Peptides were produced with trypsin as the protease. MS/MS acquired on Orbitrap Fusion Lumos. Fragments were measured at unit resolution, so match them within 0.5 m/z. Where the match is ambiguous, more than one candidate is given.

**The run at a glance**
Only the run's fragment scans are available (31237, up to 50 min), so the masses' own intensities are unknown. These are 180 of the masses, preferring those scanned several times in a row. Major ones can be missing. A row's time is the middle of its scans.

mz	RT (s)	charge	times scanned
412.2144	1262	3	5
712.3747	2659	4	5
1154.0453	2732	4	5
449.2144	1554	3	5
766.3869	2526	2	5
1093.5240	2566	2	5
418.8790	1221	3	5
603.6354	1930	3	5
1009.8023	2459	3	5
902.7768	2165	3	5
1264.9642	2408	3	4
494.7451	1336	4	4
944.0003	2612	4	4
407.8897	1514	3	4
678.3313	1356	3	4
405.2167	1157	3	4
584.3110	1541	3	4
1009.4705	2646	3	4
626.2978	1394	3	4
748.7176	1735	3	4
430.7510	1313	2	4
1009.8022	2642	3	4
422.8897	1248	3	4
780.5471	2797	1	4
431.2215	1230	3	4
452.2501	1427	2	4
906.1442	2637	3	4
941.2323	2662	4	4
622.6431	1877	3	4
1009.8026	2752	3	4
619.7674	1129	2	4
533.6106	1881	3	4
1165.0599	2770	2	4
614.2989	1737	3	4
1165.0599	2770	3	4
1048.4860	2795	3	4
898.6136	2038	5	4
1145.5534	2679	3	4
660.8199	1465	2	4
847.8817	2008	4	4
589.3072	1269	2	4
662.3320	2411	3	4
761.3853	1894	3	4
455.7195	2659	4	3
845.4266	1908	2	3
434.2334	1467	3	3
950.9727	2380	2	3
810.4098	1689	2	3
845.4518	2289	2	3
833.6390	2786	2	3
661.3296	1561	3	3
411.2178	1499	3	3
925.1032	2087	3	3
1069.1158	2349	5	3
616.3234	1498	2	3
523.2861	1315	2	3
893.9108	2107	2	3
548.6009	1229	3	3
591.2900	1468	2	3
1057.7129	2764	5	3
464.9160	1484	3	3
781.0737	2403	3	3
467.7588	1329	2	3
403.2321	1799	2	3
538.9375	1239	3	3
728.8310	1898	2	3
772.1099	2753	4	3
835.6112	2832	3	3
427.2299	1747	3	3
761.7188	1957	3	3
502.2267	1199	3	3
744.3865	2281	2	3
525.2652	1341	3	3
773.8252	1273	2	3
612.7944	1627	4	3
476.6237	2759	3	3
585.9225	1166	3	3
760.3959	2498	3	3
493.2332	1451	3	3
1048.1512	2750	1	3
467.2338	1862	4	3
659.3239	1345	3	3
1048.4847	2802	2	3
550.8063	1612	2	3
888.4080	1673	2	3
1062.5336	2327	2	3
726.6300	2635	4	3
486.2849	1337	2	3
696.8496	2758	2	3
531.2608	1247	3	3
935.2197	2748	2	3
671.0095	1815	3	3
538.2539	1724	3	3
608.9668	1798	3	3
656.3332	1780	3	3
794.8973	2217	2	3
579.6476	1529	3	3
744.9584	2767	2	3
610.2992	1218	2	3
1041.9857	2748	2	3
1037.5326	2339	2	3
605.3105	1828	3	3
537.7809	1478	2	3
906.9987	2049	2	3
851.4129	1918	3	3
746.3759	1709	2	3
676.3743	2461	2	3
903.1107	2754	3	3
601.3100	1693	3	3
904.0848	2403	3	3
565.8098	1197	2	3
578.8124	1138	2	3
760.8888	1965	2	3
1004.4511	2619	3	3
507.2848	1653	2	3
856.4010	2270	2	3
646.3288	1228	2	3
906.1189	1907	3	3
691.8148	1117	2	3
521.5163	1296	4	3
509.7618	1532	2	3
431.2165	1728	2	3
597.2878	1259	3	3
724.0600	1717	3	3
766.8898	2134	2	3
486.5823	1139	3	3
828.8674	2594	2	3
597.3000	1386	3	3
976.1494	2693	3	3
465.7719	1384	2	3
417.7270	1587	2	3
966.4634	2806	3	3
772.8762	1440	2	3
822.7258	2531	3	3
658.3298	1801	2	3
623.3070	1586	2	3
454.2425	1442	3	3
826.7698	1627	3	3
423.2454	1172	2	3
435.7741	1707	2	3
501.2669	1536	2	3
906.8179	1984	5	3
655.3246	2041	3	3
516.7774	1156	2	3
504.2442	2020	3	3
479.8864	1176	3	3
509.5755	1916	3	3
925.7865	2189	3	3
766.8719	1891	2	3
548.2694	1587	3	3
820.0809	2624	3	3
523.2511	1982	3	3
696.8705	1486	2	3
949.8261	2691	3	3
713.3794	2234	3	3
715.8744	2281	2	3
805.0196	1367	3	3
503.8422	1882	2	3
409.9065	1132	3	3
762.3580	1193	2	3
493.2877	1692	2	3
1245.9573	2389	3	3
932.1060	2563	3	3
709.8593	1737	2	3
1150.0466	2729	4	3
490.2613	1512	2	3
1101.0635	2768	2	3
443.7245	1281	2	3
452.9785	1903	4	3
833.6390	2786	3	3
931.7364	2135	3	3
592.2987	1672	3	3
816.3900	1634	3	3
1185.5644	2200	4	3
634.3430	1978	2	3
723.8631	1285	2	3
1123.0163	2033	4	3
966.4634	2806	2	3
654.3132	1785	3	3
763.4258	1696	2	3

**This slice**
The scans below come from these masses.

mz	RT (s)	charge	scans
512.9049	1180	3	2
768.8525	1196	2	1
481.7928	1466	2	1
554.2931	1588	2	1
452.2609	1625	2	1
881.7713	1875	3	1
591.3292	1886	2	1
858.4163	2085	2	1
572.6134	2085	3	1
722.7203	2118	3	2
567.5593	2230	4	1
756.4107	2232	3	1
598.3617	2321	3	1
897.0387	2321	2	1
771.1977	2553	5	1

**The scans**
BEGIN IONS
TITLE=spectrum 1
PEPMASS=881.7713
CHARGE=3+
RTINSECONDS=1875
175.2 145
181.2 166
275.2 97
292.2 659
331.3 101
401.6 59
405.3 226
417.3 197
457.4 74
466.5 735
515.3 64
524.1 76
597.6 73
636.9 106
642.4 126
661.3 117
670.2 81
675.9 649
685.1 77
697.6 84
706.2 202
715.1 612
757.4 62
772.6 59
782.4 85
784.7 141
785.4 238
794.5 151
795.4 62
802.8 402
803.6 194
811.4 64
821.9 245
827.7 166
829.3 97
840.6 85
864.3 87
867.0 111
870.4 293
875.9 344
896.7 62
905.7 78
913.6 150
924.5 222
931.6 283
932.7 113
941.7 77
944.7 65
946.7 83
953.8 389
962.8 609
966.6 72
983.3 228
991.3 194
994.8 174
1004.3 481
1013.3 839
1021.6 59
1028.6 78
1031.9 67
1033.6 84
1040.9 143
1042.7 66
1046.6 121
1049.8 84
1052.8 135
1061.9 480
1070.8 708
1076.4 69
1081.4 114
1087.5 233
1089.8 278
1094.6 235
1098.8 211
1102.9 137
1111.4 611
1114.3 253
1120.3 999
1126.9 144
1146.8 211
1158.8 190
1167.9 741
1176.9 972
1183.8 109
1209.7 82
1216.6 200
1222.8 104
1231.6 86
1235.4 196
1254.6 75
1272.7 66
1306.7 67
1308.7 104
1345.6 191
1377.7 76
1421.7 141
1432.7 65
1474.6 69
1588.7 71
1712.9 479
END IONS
Best hit: YQIVDTPGLLDRPEDERNDIER
Chance of being right: 99%
Explained peaks: [(1120.3, "y19^2"), (1176.9, "y20^2"), (1013.3, "y17^2"), (1167.9, "y20-H2O^2"), (466.5, "y7^2"), (1070.8, "y18^2"), (292.2, "b2"), (675.9, "y17^3"), (715.1, "y11^2"), (1111.4, "y19-H2O^2"), (962.8, "y16^2"), (1004.3, "y17-H2O^2"), (1061.9, "y18-H2O^2"), (1712.9, "b15"), (802.8, "y6"), (875.9, "parent-H2O^3"), (931.6, "y7"), (1114.3, "b19^2"), (405.3, "b3"), (417.3, "y3"), (1235.4, "b21^2"), (827.7, "y21^3"), (913.6, "y7-H2O"), (175.2, "y1"), (642.4, "y16^3"), (1046.6, "y8"), (932.7, "y7 isotope"), (275.2, "b2-NH3"), (829.3, "y13^2"), (1028.6, "y8-H2O"), (524.1, "y8^2"), (1254.6, "y10-H2O"), (1272.7, "y10"), (772.6, "y12^2")]

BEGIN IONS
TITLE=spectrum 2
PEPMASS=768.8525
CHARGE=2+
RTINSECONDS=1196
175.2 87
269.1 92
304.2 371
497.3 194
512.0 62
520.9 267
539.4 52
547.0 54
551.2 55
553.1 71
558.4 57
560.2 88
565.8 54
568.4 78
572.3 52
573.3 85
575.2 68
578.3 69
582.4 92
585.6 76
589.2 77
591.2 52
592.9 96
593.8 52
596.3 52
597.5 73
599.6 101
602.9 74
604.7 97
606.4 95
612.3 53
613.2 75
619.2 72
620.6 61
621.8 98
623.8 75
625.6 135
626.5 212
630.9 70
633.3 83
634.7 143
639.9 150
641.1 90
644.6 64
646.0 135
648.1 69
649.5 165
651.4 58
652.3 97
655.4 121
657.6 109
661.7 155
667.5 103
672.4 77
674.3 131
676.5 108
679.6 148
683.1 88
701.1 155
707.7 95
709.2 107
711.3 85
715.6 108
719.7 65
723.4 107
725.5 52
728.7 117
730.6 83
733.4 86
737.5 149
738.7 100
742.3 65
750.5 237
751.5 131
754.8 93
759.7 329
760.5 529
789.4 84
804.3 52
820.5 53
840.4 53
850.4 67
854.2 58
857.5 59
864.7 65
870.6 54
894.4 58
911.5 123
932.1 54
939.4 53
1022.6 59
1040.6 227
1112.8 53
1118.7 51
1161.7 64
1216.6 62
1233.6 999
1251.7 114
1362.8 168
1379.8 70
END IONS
Best hit: HMLDEGHAARDER
Chance of being right: 99%
Explained peaks: [(1233.6, "b11"), (304.2, "y2"), (759.7, "parent-H2O^2"), (520.9, "y9^2"), (1040.6, "y9"), (497.3, "b4"), (1362.8, "b12"), (911.5, "y8"), (655.4, "a6"), (269.1, "b2"), (175.2, "y1"), (578.3, "y10^2"), (575.2, "y4"), (1216.6, "b11-NH3"), (1022.6, "y9-H2O"), (894.4, "y8-NH3"), (558.4, "y4-NH3"), (820.5, "b7")]

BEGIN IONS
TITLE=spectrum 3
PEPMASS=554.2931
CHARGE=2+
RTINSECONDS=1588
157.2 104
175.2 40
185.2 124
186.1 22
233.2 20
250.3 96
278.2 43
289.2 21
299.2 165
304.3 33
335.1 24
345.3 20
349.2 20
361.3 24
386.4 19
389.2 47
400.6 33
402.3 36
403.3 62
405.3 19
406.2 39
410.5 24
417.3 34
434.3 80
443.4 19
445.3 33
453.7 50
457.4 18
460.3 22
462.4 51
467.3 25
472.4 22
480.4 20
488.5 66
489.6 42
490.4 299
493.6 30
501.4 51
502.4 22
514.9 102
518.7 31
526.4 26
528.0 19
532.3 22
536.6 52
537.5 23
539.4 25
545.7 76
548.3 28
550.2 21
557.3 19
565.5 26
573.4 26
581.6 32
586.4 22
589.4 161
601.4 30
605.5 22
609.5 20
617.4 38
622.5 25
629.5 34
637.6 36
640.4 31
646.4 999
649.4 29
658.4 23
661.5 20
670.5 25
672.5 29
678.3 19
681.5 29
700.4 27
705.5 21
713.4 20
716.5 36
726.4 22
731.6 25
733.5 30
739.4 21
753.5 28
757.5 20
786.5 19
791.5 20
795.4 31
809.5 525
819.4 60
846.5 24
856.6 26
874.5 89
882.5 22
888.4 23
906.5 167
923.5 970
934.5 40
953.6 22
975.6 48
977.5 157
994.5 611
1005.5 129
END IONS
Best hit: IANYGVSVER
Chance of being right: 99%
Explained peaks: [(646.4, "y6"), (923.5, "y8"), (994.5, "y9"), (809.5, "y7"), (490.4, "y4"), (906.5, "y8-NH3"), (299.2, "b3"), (589.4, "y5"), (977.5, "y9-NH3"), (185.2, "b2"), (157.2, "a2 or y1-H2O"), (434.3, "a4"), (403.3, "y3"), (175.2, "y1"), (445.3, "b4-NH3"), (304.3, "y2"), (601.4, "b6-NH3"), (705.5, "b7"), (791.5, "y7-H2O")]

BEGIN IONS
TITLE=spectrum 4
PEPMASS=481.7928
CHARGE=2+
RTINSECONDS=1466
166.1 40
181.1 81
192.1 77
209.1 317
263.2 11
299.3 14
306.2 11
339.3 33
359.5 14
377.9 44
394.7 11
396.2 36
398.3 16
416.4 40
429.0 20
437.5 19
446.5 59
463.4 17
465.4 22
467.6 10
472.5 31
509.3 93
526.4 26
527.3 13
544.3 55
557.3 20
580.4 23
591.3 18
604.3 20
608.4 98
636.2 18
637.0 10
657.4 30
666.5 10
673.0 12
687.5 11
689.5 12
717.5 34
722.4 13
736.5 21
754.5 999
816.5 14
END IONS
Best hit: AHPIQGLVK
Chance of being right: 99%
Explained peaks: [(754.5, "y7"), (209.1, "b2"), (181.1, "a2"), (192.1, "b2-NH3"), (446.5, "y8^2"), (544.3, "y5"), (377.9, "y7^2"), (416.4, "y4"), (717.5, "b7"), (657.4, "y6"), (526.4, "y5-H2O"), (736.5, "y7-H2O")]

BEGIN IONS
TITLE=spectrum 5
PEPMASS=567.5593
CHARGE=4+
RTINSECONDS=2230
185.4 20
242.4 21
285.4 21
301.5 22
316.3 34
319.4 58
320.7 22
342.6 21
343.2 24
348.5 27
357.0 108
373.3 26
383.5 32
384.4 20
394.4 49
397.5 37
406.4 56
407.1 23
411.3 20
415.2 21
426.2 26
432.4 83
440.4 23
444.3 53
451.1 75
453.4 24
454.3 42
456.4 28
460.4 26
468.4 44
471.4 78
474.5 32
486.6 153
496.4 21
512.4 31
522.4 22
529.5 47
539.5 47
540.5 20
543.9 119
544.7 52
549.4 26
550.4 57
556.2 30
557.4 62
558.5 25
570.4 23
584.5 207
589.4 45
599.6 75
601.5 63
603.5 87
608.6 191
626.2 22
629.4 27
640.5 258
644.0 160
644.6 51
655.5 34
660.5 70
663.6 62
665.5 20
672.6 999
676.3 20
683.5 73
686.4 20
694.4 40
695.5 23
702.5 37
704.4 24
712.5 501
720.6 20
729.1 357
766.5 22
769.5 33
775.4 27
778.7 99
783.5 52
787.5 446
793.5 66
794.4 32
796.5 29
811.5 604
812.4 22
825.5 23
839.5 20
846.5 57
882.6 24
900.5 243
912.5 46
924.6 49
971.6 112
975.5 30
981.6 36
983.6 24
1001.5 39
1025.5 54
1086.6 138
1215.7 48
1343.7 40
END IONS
Best hit: KPSGTLQVLGAEDALFAHLSGR
Chance of being right: 99%
Explained peaks: [(672.6, "y13^2"), (811.5, "b8"), (712.5, "b7"), (787.5, "y7"), (729.1, "y14^2"), (640.5, "y6"), (900.5, "y8"), (584.5, "b6"), (608.6, "y11^2"), (644.0, "y12^2"), (486.6, "y9^2 or y14^3"), (1086.6, "y10"), (543.9, "y10^2"), (971.6, "y9"), (357.0, "b7^2"), (778.7, "y15^2"), (432.4, "y4"), (471.4, "b5"), (793.5, "b8-H2O"), (924.6, "b9"), (1215.7, "y11"), (454.3, "b5-NH3"), (694.4, "b7-H2O"), (1343.7, "y13"), (981.6, "b10"), (794.4, "b8-H2O isotope"), (882.6, "y8-H2O"), (812.4, "b8 isotope"), (415.2, "y4-NH3")]

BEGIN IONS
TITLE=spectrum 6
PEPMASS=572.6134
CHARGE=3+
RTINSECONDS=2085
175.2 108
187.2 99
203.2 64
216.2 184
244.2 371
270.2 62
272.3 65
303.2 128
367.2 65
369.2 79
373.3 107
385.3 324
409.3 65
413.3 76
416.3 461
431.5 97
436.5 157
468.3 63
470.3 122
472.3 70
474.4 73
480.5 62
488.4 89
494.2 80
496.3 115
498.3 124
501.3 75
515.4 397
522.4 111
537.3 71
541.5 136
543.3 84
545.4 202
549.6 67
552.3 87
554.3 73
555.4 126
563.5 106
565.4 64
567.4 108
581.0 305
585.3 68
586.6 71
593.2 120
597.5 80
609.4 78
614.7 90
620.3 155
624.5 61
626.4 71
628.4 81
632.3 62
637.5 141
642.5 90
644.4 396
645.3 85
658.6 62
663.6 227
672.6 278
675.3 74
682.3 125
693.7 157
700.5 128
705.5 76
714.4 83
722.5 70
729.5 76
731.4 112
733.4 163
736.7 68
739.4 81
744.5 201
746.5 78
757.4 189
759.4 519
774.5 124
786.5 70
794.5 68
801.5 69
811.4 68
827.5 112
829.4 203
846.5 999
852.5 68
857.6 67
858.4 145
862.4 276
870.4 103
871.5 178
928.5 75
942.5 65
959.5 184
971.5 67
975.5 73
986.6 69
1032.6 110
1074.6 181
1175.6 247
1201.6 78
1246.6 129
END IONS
Best hit: GWEPATDISDEVLQR
Chance of being right: 99%
Explained peaks: [(846.5, "y7"), (759.4, "y6"), (416.3, "y3"), (515.4, "y4"), (644.4, "y5"), (244.2, "b2"), (672.6, "y12^2"), (1175.6, "y10"), (757.4, "b7"), (959.5, "y8"), (216.2, "a2"), (1074.6, "y9"), (1246.6, "y11"), (303.2, "y2"), (498.3, "y4-NH3"), (470.3, "b4 or b9-H2O^2"), (175.2, "y1"), (373.3, "b3"), (870.4, "b8"), (645.3, "y5 isotope"), (1201.6, "b11"), (626.4, "y5-H2O"), (852.5, "b8-H2O"), (480.5, "y8^2")]

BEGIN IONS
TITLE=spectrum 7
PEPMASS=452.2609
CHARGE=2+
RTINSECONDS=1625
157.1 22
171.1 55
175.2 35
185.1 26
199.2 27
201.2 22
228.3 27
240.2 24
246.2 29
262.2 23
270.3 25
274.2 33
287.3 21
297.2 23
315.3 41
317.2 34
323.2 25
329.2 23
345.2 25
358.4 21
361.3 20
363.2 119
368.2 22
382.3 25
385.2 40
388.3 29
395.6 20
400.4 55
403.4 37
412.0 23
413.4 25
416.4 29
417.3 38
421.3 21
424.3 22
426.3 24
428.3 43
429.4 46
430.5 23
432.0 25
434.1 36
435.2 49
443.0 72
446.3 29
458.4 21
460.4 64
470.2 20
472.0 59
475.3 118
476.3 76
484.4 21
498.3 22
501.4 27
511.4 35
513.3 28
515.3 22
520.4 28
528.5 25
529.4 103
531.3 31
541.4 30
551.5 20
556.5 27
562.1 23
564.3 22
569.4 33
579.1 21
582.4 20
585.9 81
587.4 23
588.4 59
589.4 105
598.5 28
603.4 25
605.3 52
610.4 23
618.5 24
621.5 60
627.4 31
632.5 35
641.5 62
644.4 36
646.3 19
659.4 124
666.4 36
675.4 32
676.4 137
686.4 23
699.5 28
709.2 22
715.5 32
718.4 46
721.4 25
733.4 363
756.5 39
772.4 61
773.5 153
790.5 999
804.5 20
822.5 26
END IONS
Best hit: LGGSLITDK
Chance of being right: 99%
Explained peaks: [(790.5, "y8"), (733.4, "y7"), (773.5, "y8-NH3"), (676.4, "y6"), (659.4, "y6-NH3"), (363.2, "y3"), (589.4, "y5"), (772.4, "y8-H2O"), (171.1, "b2"), (428.3, "b5"), (315.3, "b4"), (715.5, "y7-H2O"), (541.4, "b6"), (345.2, "y3-H2O"), (262.2, "y2")]

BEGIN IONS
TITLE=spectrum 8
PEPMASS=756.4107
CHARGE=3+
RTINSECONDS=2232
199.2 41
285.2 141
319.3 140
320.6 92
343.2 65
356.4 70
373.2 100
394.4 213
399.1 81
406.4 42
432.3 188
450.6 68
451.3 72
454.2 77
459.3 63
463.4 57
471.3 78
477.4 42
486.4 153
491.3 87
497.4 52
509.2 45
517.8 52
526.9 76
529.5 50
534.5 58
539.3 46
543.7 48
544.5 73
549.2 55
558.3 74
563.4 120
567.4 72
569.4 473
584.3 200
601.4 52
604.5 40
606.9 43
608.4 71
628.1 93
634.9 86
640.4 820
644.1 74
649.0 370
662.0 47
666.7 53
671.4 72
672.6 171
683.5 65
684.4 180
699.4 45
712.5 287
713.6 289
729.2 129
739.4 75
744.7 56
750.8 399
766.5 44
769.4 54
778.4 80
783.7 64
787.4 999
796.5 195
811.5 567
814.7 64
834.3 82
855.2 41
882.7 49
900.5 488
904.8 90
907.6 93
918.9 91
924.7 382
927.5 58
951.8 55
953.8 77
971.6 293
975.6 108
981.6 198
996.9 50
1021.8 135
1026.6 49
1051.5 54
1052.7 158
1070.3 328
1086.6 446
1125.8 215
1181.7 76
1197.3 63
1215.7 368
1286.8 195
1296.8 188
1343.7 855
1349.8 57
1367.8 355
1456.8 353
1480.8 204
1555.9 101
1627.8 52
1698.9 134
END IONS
Same neutral mass as scan 5, at another charge and at about the same time. The peaks in common include scan 5's y10, y11, y11^2, y12^2, y13, y13^2, y14^2 and y15^2.
Best hit: KPSGTLQVLGAEDALFAHLSGR
Chance of being right: 99%
Explained peaks: [(787.4, "y7"), (1343.7, "y13"), (640.4, "y6"), (811.5, "b8"), (900.5, "y8"), (569.4, "y5"), (1086.6, "y10"), (750.8, "parent-H2O^3"), (924.7, "b9"), (649.0, "b13^2"), (1215.7, "y11"), (1367.8, "b14"), (1456.8, "y14"), (1070.3, "y21^2"), (971.6, "y9"), (712.5, "b7"), (394.4, "y7^2"), (1480.8, "b15"), (584.3, "b6"), (981.6, "b10"), (1286.8, "y12"), (432.3, "y4"), (1296.8, "b13"), (684.4, "b14^2 or a7"), (672.6, "y13^2"), (1052.7, "b11"), (486.4, "y9^2 or y14^3"), (285.2, "a3 or y5^2"), (319.3, "y3"), (1021.8, "y20^2"), (1698.9, "b17"), (729.2, "y14^2"), (1555.9, "y15"), (907.6, "b9-NH3"), (918.9, "b18^2"), (491.3, "b10^2"), (634.9, "y12-H2O^2"), (778.4, "y15^2"), (471.3, "b5"), (454.2, "b5-NH3"), (1181.7, "b12"), (526.9, "b11^2"), (644.1, "y12^2"), (567.4, "b6-NH3"), (608.4, "y11^2"), (1349.8, "b14-H2O"), (517.8, "b11-H2O^2"), (1627.8, "b16")]

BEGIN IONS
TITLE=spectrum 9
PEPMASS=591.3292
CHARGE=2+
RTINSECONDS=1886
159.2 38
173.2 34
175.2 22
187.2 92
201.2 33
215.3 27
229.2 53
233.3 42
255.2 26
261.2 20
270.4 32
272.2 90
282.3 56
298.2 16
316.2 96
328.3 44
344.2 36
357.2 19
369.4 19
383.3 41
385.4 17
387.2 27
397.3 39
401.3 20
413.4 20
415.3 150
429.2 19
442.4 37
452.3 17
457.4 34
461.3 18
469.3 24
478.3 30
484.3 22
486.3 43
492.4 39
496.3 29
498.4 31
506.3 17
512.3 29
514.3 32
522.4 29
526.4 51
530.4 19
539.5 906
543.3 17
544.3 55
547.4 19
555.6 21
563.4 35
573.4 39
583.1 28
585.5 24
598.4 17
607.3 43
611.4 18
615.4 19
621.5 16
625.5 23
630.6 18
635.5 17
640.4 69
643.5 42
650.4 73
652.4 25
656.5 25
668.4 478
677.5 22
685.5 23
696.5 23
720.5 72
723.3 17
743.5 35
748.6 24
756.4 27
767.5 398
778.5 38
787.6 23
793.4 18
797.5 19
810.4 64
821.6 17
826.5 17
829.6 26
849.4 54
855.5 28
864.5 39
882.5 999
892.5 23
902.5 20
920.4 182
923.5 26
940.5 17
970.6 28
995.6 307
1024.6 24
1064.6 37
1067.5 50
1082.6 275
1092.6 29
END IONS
Best hit: VSIDVEPGIPR
Chance of being right: 99%
Explained peaks: [(882.5, "y8"), (539.5, "y5"), (668.4, "y6"), (767.5, "y7"), (995.6, "y9"), (1082.6, "y10"), (415.3, "b4"), (187.2, "b2"), (272.2, "y2 or a3"), (650.4, "y6-H2O"), (282.3, "b3-H2O"), (486.3, "a5"), (643.5, "b6"), (864.5, "y8-H2O"), (397.3, "b4-H2O"), (159.2, "a2"), (442.4, "y4"), (1064.6, "y10-H2O"), (514.3, "b5"), (496.3, "b5-H2O"), (522.4, "y5-NH3"), (387.2, "a4"), (255.2, "y2-NH3"), (892.5, "b9-H2O"), (625.5, "b6-H2O"), (175.2, "y1"), (797.5, "b8"), (385.4, "y3")]

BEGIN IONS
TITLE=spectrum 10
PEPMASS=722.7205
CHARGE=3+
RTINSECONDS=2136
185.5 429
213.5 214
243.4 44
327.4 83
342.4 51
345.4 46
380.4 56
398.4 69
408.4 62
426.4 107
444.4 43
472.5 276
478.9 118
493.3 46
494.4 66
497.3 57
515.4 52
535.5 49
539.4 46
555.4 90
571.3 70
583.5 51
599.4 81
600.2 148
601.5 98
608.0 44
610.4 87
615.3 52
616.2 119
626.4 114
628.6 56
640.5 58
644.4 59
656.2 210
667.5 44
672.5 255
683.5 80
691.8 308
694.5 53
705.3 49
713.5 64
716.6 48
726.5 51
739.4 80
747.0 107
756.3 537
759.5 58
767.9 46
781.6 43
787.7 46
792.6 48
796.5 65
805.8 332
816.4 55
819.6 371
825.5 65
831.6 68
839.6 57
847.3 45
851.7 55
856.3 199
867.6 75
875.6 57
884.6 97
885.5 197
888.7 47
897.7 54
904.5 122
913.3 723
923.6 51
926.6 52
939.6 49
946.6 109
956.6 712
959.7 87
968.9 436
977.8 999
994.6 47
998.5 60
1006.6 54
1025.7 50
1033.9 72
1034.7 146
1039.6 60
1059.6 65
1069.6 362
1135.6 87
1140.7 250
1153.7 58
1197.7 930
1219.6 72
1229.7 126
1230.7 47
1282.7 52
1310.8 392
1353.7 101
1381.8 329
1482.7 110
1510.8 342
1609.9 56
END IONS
Best hit: no reliable match

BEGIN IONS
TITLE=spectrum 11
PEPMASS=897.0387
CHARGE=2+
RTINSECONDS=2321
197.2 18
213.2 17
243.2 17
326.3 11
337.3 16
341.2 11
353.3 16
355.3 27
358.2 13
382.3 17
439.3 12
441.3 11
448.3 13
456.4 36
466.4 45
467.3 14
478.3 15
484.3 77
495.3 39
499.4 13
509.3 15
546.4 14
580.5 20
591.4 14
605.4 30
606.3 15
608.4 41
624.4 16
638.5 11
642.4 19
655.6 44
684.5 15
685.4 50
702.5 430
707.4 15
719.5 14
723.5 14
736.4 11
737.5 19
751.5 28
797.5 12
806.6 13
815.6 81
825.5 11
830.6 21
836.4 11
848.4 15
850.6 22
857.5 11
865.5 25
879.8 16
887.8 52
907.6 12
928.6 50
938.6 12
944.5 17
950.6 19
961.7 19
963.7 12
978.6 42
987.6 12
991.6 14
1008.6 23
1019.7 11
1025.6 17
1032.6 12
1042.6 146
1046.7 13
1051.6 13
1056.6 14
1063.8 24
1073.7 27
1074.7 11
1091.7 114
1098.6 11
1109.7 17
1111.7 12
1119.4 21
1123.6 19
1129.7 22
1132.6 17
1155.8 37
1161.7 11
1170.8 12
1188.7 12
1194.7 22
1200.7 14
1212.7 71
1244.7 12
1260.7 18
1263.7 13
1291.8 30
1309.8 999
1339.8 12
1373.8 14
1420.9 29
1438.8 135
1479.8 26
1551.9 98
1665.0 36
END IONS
Best hit: KLLEPGINLIPPFVSR
Chance of being right: 99%
Explained peaks: [(1309.8, "y12"), (702.5, "y6"), (1042.6, "y9"), (1438.8, "y13"), (1091.7, "b10"), (1551.9, "y14"), (815.6, "y7"), (484.3, "b4"), (1212.7, "y11"), (685.4, "y6-NH3"), (928.6, "y8"), (466.4, "b4-H2O"), (655.6, "y12^2"), (978.6, "b9"), (1155.8, "y10"), (1665.0, "y15"), (456.4, "a4"), (605.4, "y5"), (1291.8, "y12-H2O"), (1420.9, "y13-H2O"), (751.5, "b7"), (355.3, "b3"), (1073.7, "b10-H2O"), (865.5, "b8"), (1194.7, "y11-H2O"), (606.3, "y5 isotope")]

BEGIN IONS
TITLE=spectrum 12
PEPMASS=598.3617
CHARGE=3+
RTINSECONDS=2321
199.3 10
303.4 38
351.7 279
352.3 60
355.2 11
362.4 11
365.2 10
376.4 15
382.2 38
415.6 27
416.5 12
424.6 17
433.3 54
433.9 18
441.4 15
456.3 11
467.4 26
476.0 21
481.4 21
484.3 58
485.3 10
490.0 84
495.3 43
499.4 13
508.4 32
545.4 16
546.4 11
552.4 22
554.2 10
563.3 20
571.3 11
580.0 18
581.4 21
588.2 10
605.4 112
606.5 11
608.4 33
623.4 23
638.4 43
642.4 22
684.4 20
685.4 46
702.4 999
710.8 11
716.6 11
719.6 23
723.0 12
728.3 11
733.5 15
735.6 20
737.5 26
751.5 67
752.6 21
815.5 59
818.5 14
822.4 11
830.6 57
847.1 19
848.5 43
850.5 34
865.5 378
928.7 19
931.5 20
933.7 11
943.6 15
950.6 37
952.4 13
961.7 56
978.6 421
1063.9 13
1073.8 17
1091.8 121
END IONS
Same neutral mass as scan 11, at another charge and at about the same time. Recurring here: scan 11's b4, b7, b8, b9, b10, y5, y6 and y7.
Best hit: KLLEPGINLIPPFVSR
Chance of being right: 99%
Explained peaks: [(702.4, "y6"), (978.6, "b9"), (865.5, "b8"), (351.7, "y6^2"), (1091.8, "b10"), (605.4, "y5"), (490.0, "b9^2"), (751.5, "b7"), (815.5, "y7"), (484.3, "b4"), (433.3, "b8^2"), (685.4, "y6-NH3"), (638.4, "b6"), (848.5, "b8-NH3"), (303.4, "y5^2"), (508.4, "y4"), (467.4, "b4-NH3"), (581.4, "b5"), (752.6, "b7 isotope"), (563.3, "b5-H2O"), (606.5, "y5 isotope"), (485.3, "b4 isotope")]

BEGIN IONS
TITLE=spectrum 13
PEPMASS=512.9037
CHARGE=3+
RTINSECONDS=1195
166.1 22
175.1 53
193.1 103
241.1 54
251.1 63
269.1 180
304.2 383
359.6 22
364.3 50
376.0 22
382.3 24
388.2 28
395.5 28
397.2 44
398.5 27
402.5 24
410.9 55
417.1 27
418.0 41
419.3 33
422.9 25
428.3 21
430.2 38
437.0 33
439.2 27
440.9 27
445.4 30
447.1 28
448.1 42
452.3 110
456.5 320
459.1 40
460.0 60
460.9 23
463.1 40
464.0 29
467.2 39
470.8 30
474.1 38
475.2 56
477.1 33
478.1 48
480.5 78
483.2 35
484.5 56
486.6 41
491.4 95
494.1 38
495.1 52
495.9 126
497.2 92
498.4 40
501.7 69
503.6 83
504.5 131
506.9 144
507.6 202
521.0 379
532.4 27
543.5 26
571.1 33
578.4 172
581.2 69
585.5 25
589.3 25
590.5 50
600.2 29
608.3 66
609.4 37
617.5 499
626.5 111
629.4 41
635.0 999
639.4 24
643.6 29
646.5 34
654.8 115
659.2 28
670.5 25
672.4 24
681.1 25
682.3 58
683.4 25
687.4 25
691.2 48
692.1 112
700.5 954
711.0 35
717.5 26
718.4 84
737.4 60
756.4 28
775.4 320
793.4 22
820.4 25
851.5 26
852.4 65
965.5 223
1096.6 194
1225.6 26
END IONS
The same neutral mass as scan 2, in a different charge state and at about the same time. Shared peaks include scan 2's b2, b4, b7, y1, y2, y9^2 and y10^2.
Best hit: HMLDEGHAARDER
Chance of being right: 99%
Explained peaks: [(635.0, "y11^2"), (700.5, "y12^2"), (617.5, "b11^2"), (304.2, "y2"), (521.0, "y9^2"), (456.5, "y8^2"), (269.1, "b2"), (578.4, "y10^2"), (506.9, "parent-H2O^3"), (497.2, "b4"), (251.1, "b2-H2O"), (241.1, "a2"), (175.1, "y1"), (717.5, "y6"), (820.4, "b7"), (382.3, "b3")]

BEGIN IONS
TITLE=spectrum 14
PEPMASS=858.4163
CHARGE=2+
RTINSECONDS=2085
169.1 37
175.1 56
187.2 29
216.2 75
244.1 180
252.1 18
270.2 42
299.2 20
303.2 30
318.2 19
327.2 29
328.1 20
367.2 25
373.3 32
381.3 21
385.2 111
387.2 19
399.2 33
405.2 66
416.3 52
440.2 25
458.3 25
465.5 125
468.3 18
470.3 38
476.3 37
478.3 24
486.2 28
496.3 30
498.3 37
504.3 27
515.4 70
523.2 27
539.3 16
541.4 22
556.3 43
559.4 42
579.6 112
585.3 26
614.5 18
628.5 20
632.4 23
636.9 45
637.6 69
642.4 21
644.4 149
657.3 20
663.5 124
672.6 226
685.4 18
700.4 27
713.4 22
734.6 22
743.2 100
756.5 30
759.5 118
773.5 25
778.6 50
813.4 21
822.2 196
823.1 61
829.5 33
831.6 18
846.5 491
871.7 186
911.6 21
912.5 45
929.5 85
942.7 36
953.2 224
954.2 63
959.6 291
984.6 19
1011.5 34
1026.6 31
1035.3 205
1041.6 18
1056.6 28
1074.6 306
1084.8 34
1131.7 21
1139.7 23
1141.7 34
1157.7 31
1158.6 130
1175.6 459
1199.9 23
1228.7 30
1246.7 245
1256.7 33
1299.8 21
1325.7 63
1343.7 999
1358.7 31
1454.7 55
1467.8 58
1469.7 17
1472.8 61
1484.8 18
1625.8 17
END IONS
The same neutral mass as scan 6, in a different charge state and at about the same time. Recurring here: scan 6's y5, y6, y7, y8, y9, y10, y11 and y12^2.
Best hit: GWEPATDISDEVLQR
Chance of being right: 99%
Explained peaks: [(1343.7, "y12"), (846.5, "y7"), (1175.6, "y10"), (1074.6, "y9"), (959.6, "y8"), (1246.7, "y11"), (672.6, "y12^2"), (244.1, "b2"), (644.4, "y5"), (1158.6, "y10-NH3"), (663.5, "y12-H2O^2"), (759.5, "y6"), (579.6, "y10-H2O^2"), (929.5, "a9"), (216.2, "a2"), (515.4, "y4"), (1325.7, "y12-H2O"), (1472.8, "y13"), (175.1, "y1"), (1454.7, "y13-H2O"), (416.3, "y3"), (470.3, "b4"), (498.3, "y4-NH3"), (399.2, "y3-NH3"), (829.5, "y7-NH3"), (373.3, "b3"), (303.2, "y2"), (1228.7, "y11-H2O"), (1056.6, "y9-H2O"), (523.2, "b5-H2O"), (541.4, "b5"), (642.4, "b6")]

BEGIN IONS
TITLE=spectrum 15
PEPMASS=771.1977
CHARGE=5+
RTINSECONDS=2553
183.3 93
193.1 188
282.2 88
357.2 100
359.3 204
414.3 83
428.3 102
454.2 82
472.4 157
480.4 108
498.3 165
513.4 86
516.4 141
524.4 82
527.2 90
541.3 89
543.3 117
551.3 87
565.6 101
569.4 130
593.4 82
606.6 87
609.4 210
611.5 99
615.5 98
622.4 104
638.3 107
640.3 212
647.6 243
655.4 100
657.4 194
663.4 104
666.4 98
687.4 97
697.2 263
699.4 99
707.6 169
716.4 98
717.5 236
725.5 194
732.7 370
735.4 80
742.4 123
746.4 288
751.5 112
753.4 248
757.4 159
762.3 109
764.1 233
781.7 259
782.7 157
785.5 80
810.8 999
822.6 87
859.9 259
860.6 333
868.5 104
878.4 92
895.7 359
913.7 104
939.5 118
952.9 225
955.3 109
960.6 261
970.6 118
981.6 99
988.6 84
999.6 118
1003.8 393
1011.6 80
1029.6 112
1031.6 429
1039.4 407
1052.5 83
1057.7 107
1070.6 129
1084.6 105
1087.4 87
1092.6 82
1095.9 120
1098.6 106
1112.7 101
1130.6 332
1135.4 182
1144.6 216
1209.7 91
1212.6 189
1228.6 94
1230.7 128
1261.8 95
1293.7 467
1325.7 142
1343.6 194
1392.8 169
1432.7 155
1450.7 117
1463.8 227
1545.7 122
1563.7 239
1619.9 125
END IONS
Best hit: GYDGTASFVHGDAATLPIATDAVGVAVYVATLHHLPSR via the M+2 peak
Chance of being right: 99%
Explained peaks: [(810.8, "y15^2"), (1293.7, "y11"), (1031.6, "y9"), (1039.4, "y20^2"), (1003.8, "y19^2"), (732.7, "y13^2"), (895.7, "y17^2"), (1130.6, "y10"), (746.4, "y6"), (960.6, "y8"), (647.6, "y11^2"), (1563.7, "b16"), (1463.8, "y13"), (1144.6, "b24^2 or y22^2"), (609.4, "y5"), (359.3, "y3"), (193.1, "a2"), (1392.8, "y12"), (472.4, "y4"), (1432.7, "b15-H2O"), (516.4, "y9^2"), (1619.9, "y15"), (1545.7, "b16-H2O"), (1450.7, "b15"), (1057.7, "b22-H2O^2"), (1112.7, "y10-H2O"), (454.2, "y4-H2O"), (1092.6, "b11")]

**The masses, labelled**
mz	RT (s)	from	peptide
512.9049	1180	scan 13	HMLDEGHAARDER
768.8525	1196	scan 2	HMLDEGHAARDER
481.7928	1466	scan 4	AHPIQGLVK
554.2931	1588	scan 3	IANYGVSVER
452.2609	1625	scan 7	LGGSLITDK
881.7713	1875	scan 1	YQIVDTPGLLDRPEDERNDIER
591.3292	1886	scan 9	VSIDVEPGIPR
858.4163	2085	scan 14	GWEPATDISDEVLQR
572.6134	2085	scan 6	GWEPATDISDEVLQR
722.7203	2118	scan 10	not assigned
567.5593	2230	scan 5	KPSGTLQVLGAEDALFAHLSGR
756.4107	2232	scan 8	KPSGTLQVLGAEDALFAHLSGR
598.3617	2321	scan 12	KLLEPGINLIPPFVSR
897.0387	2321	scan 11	KLLEPGINLIPPFVSR
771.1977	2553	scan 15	GYDGTASFVHGDAATLPIATDAVGVAVYVATLHHLPSR via the M+2 peak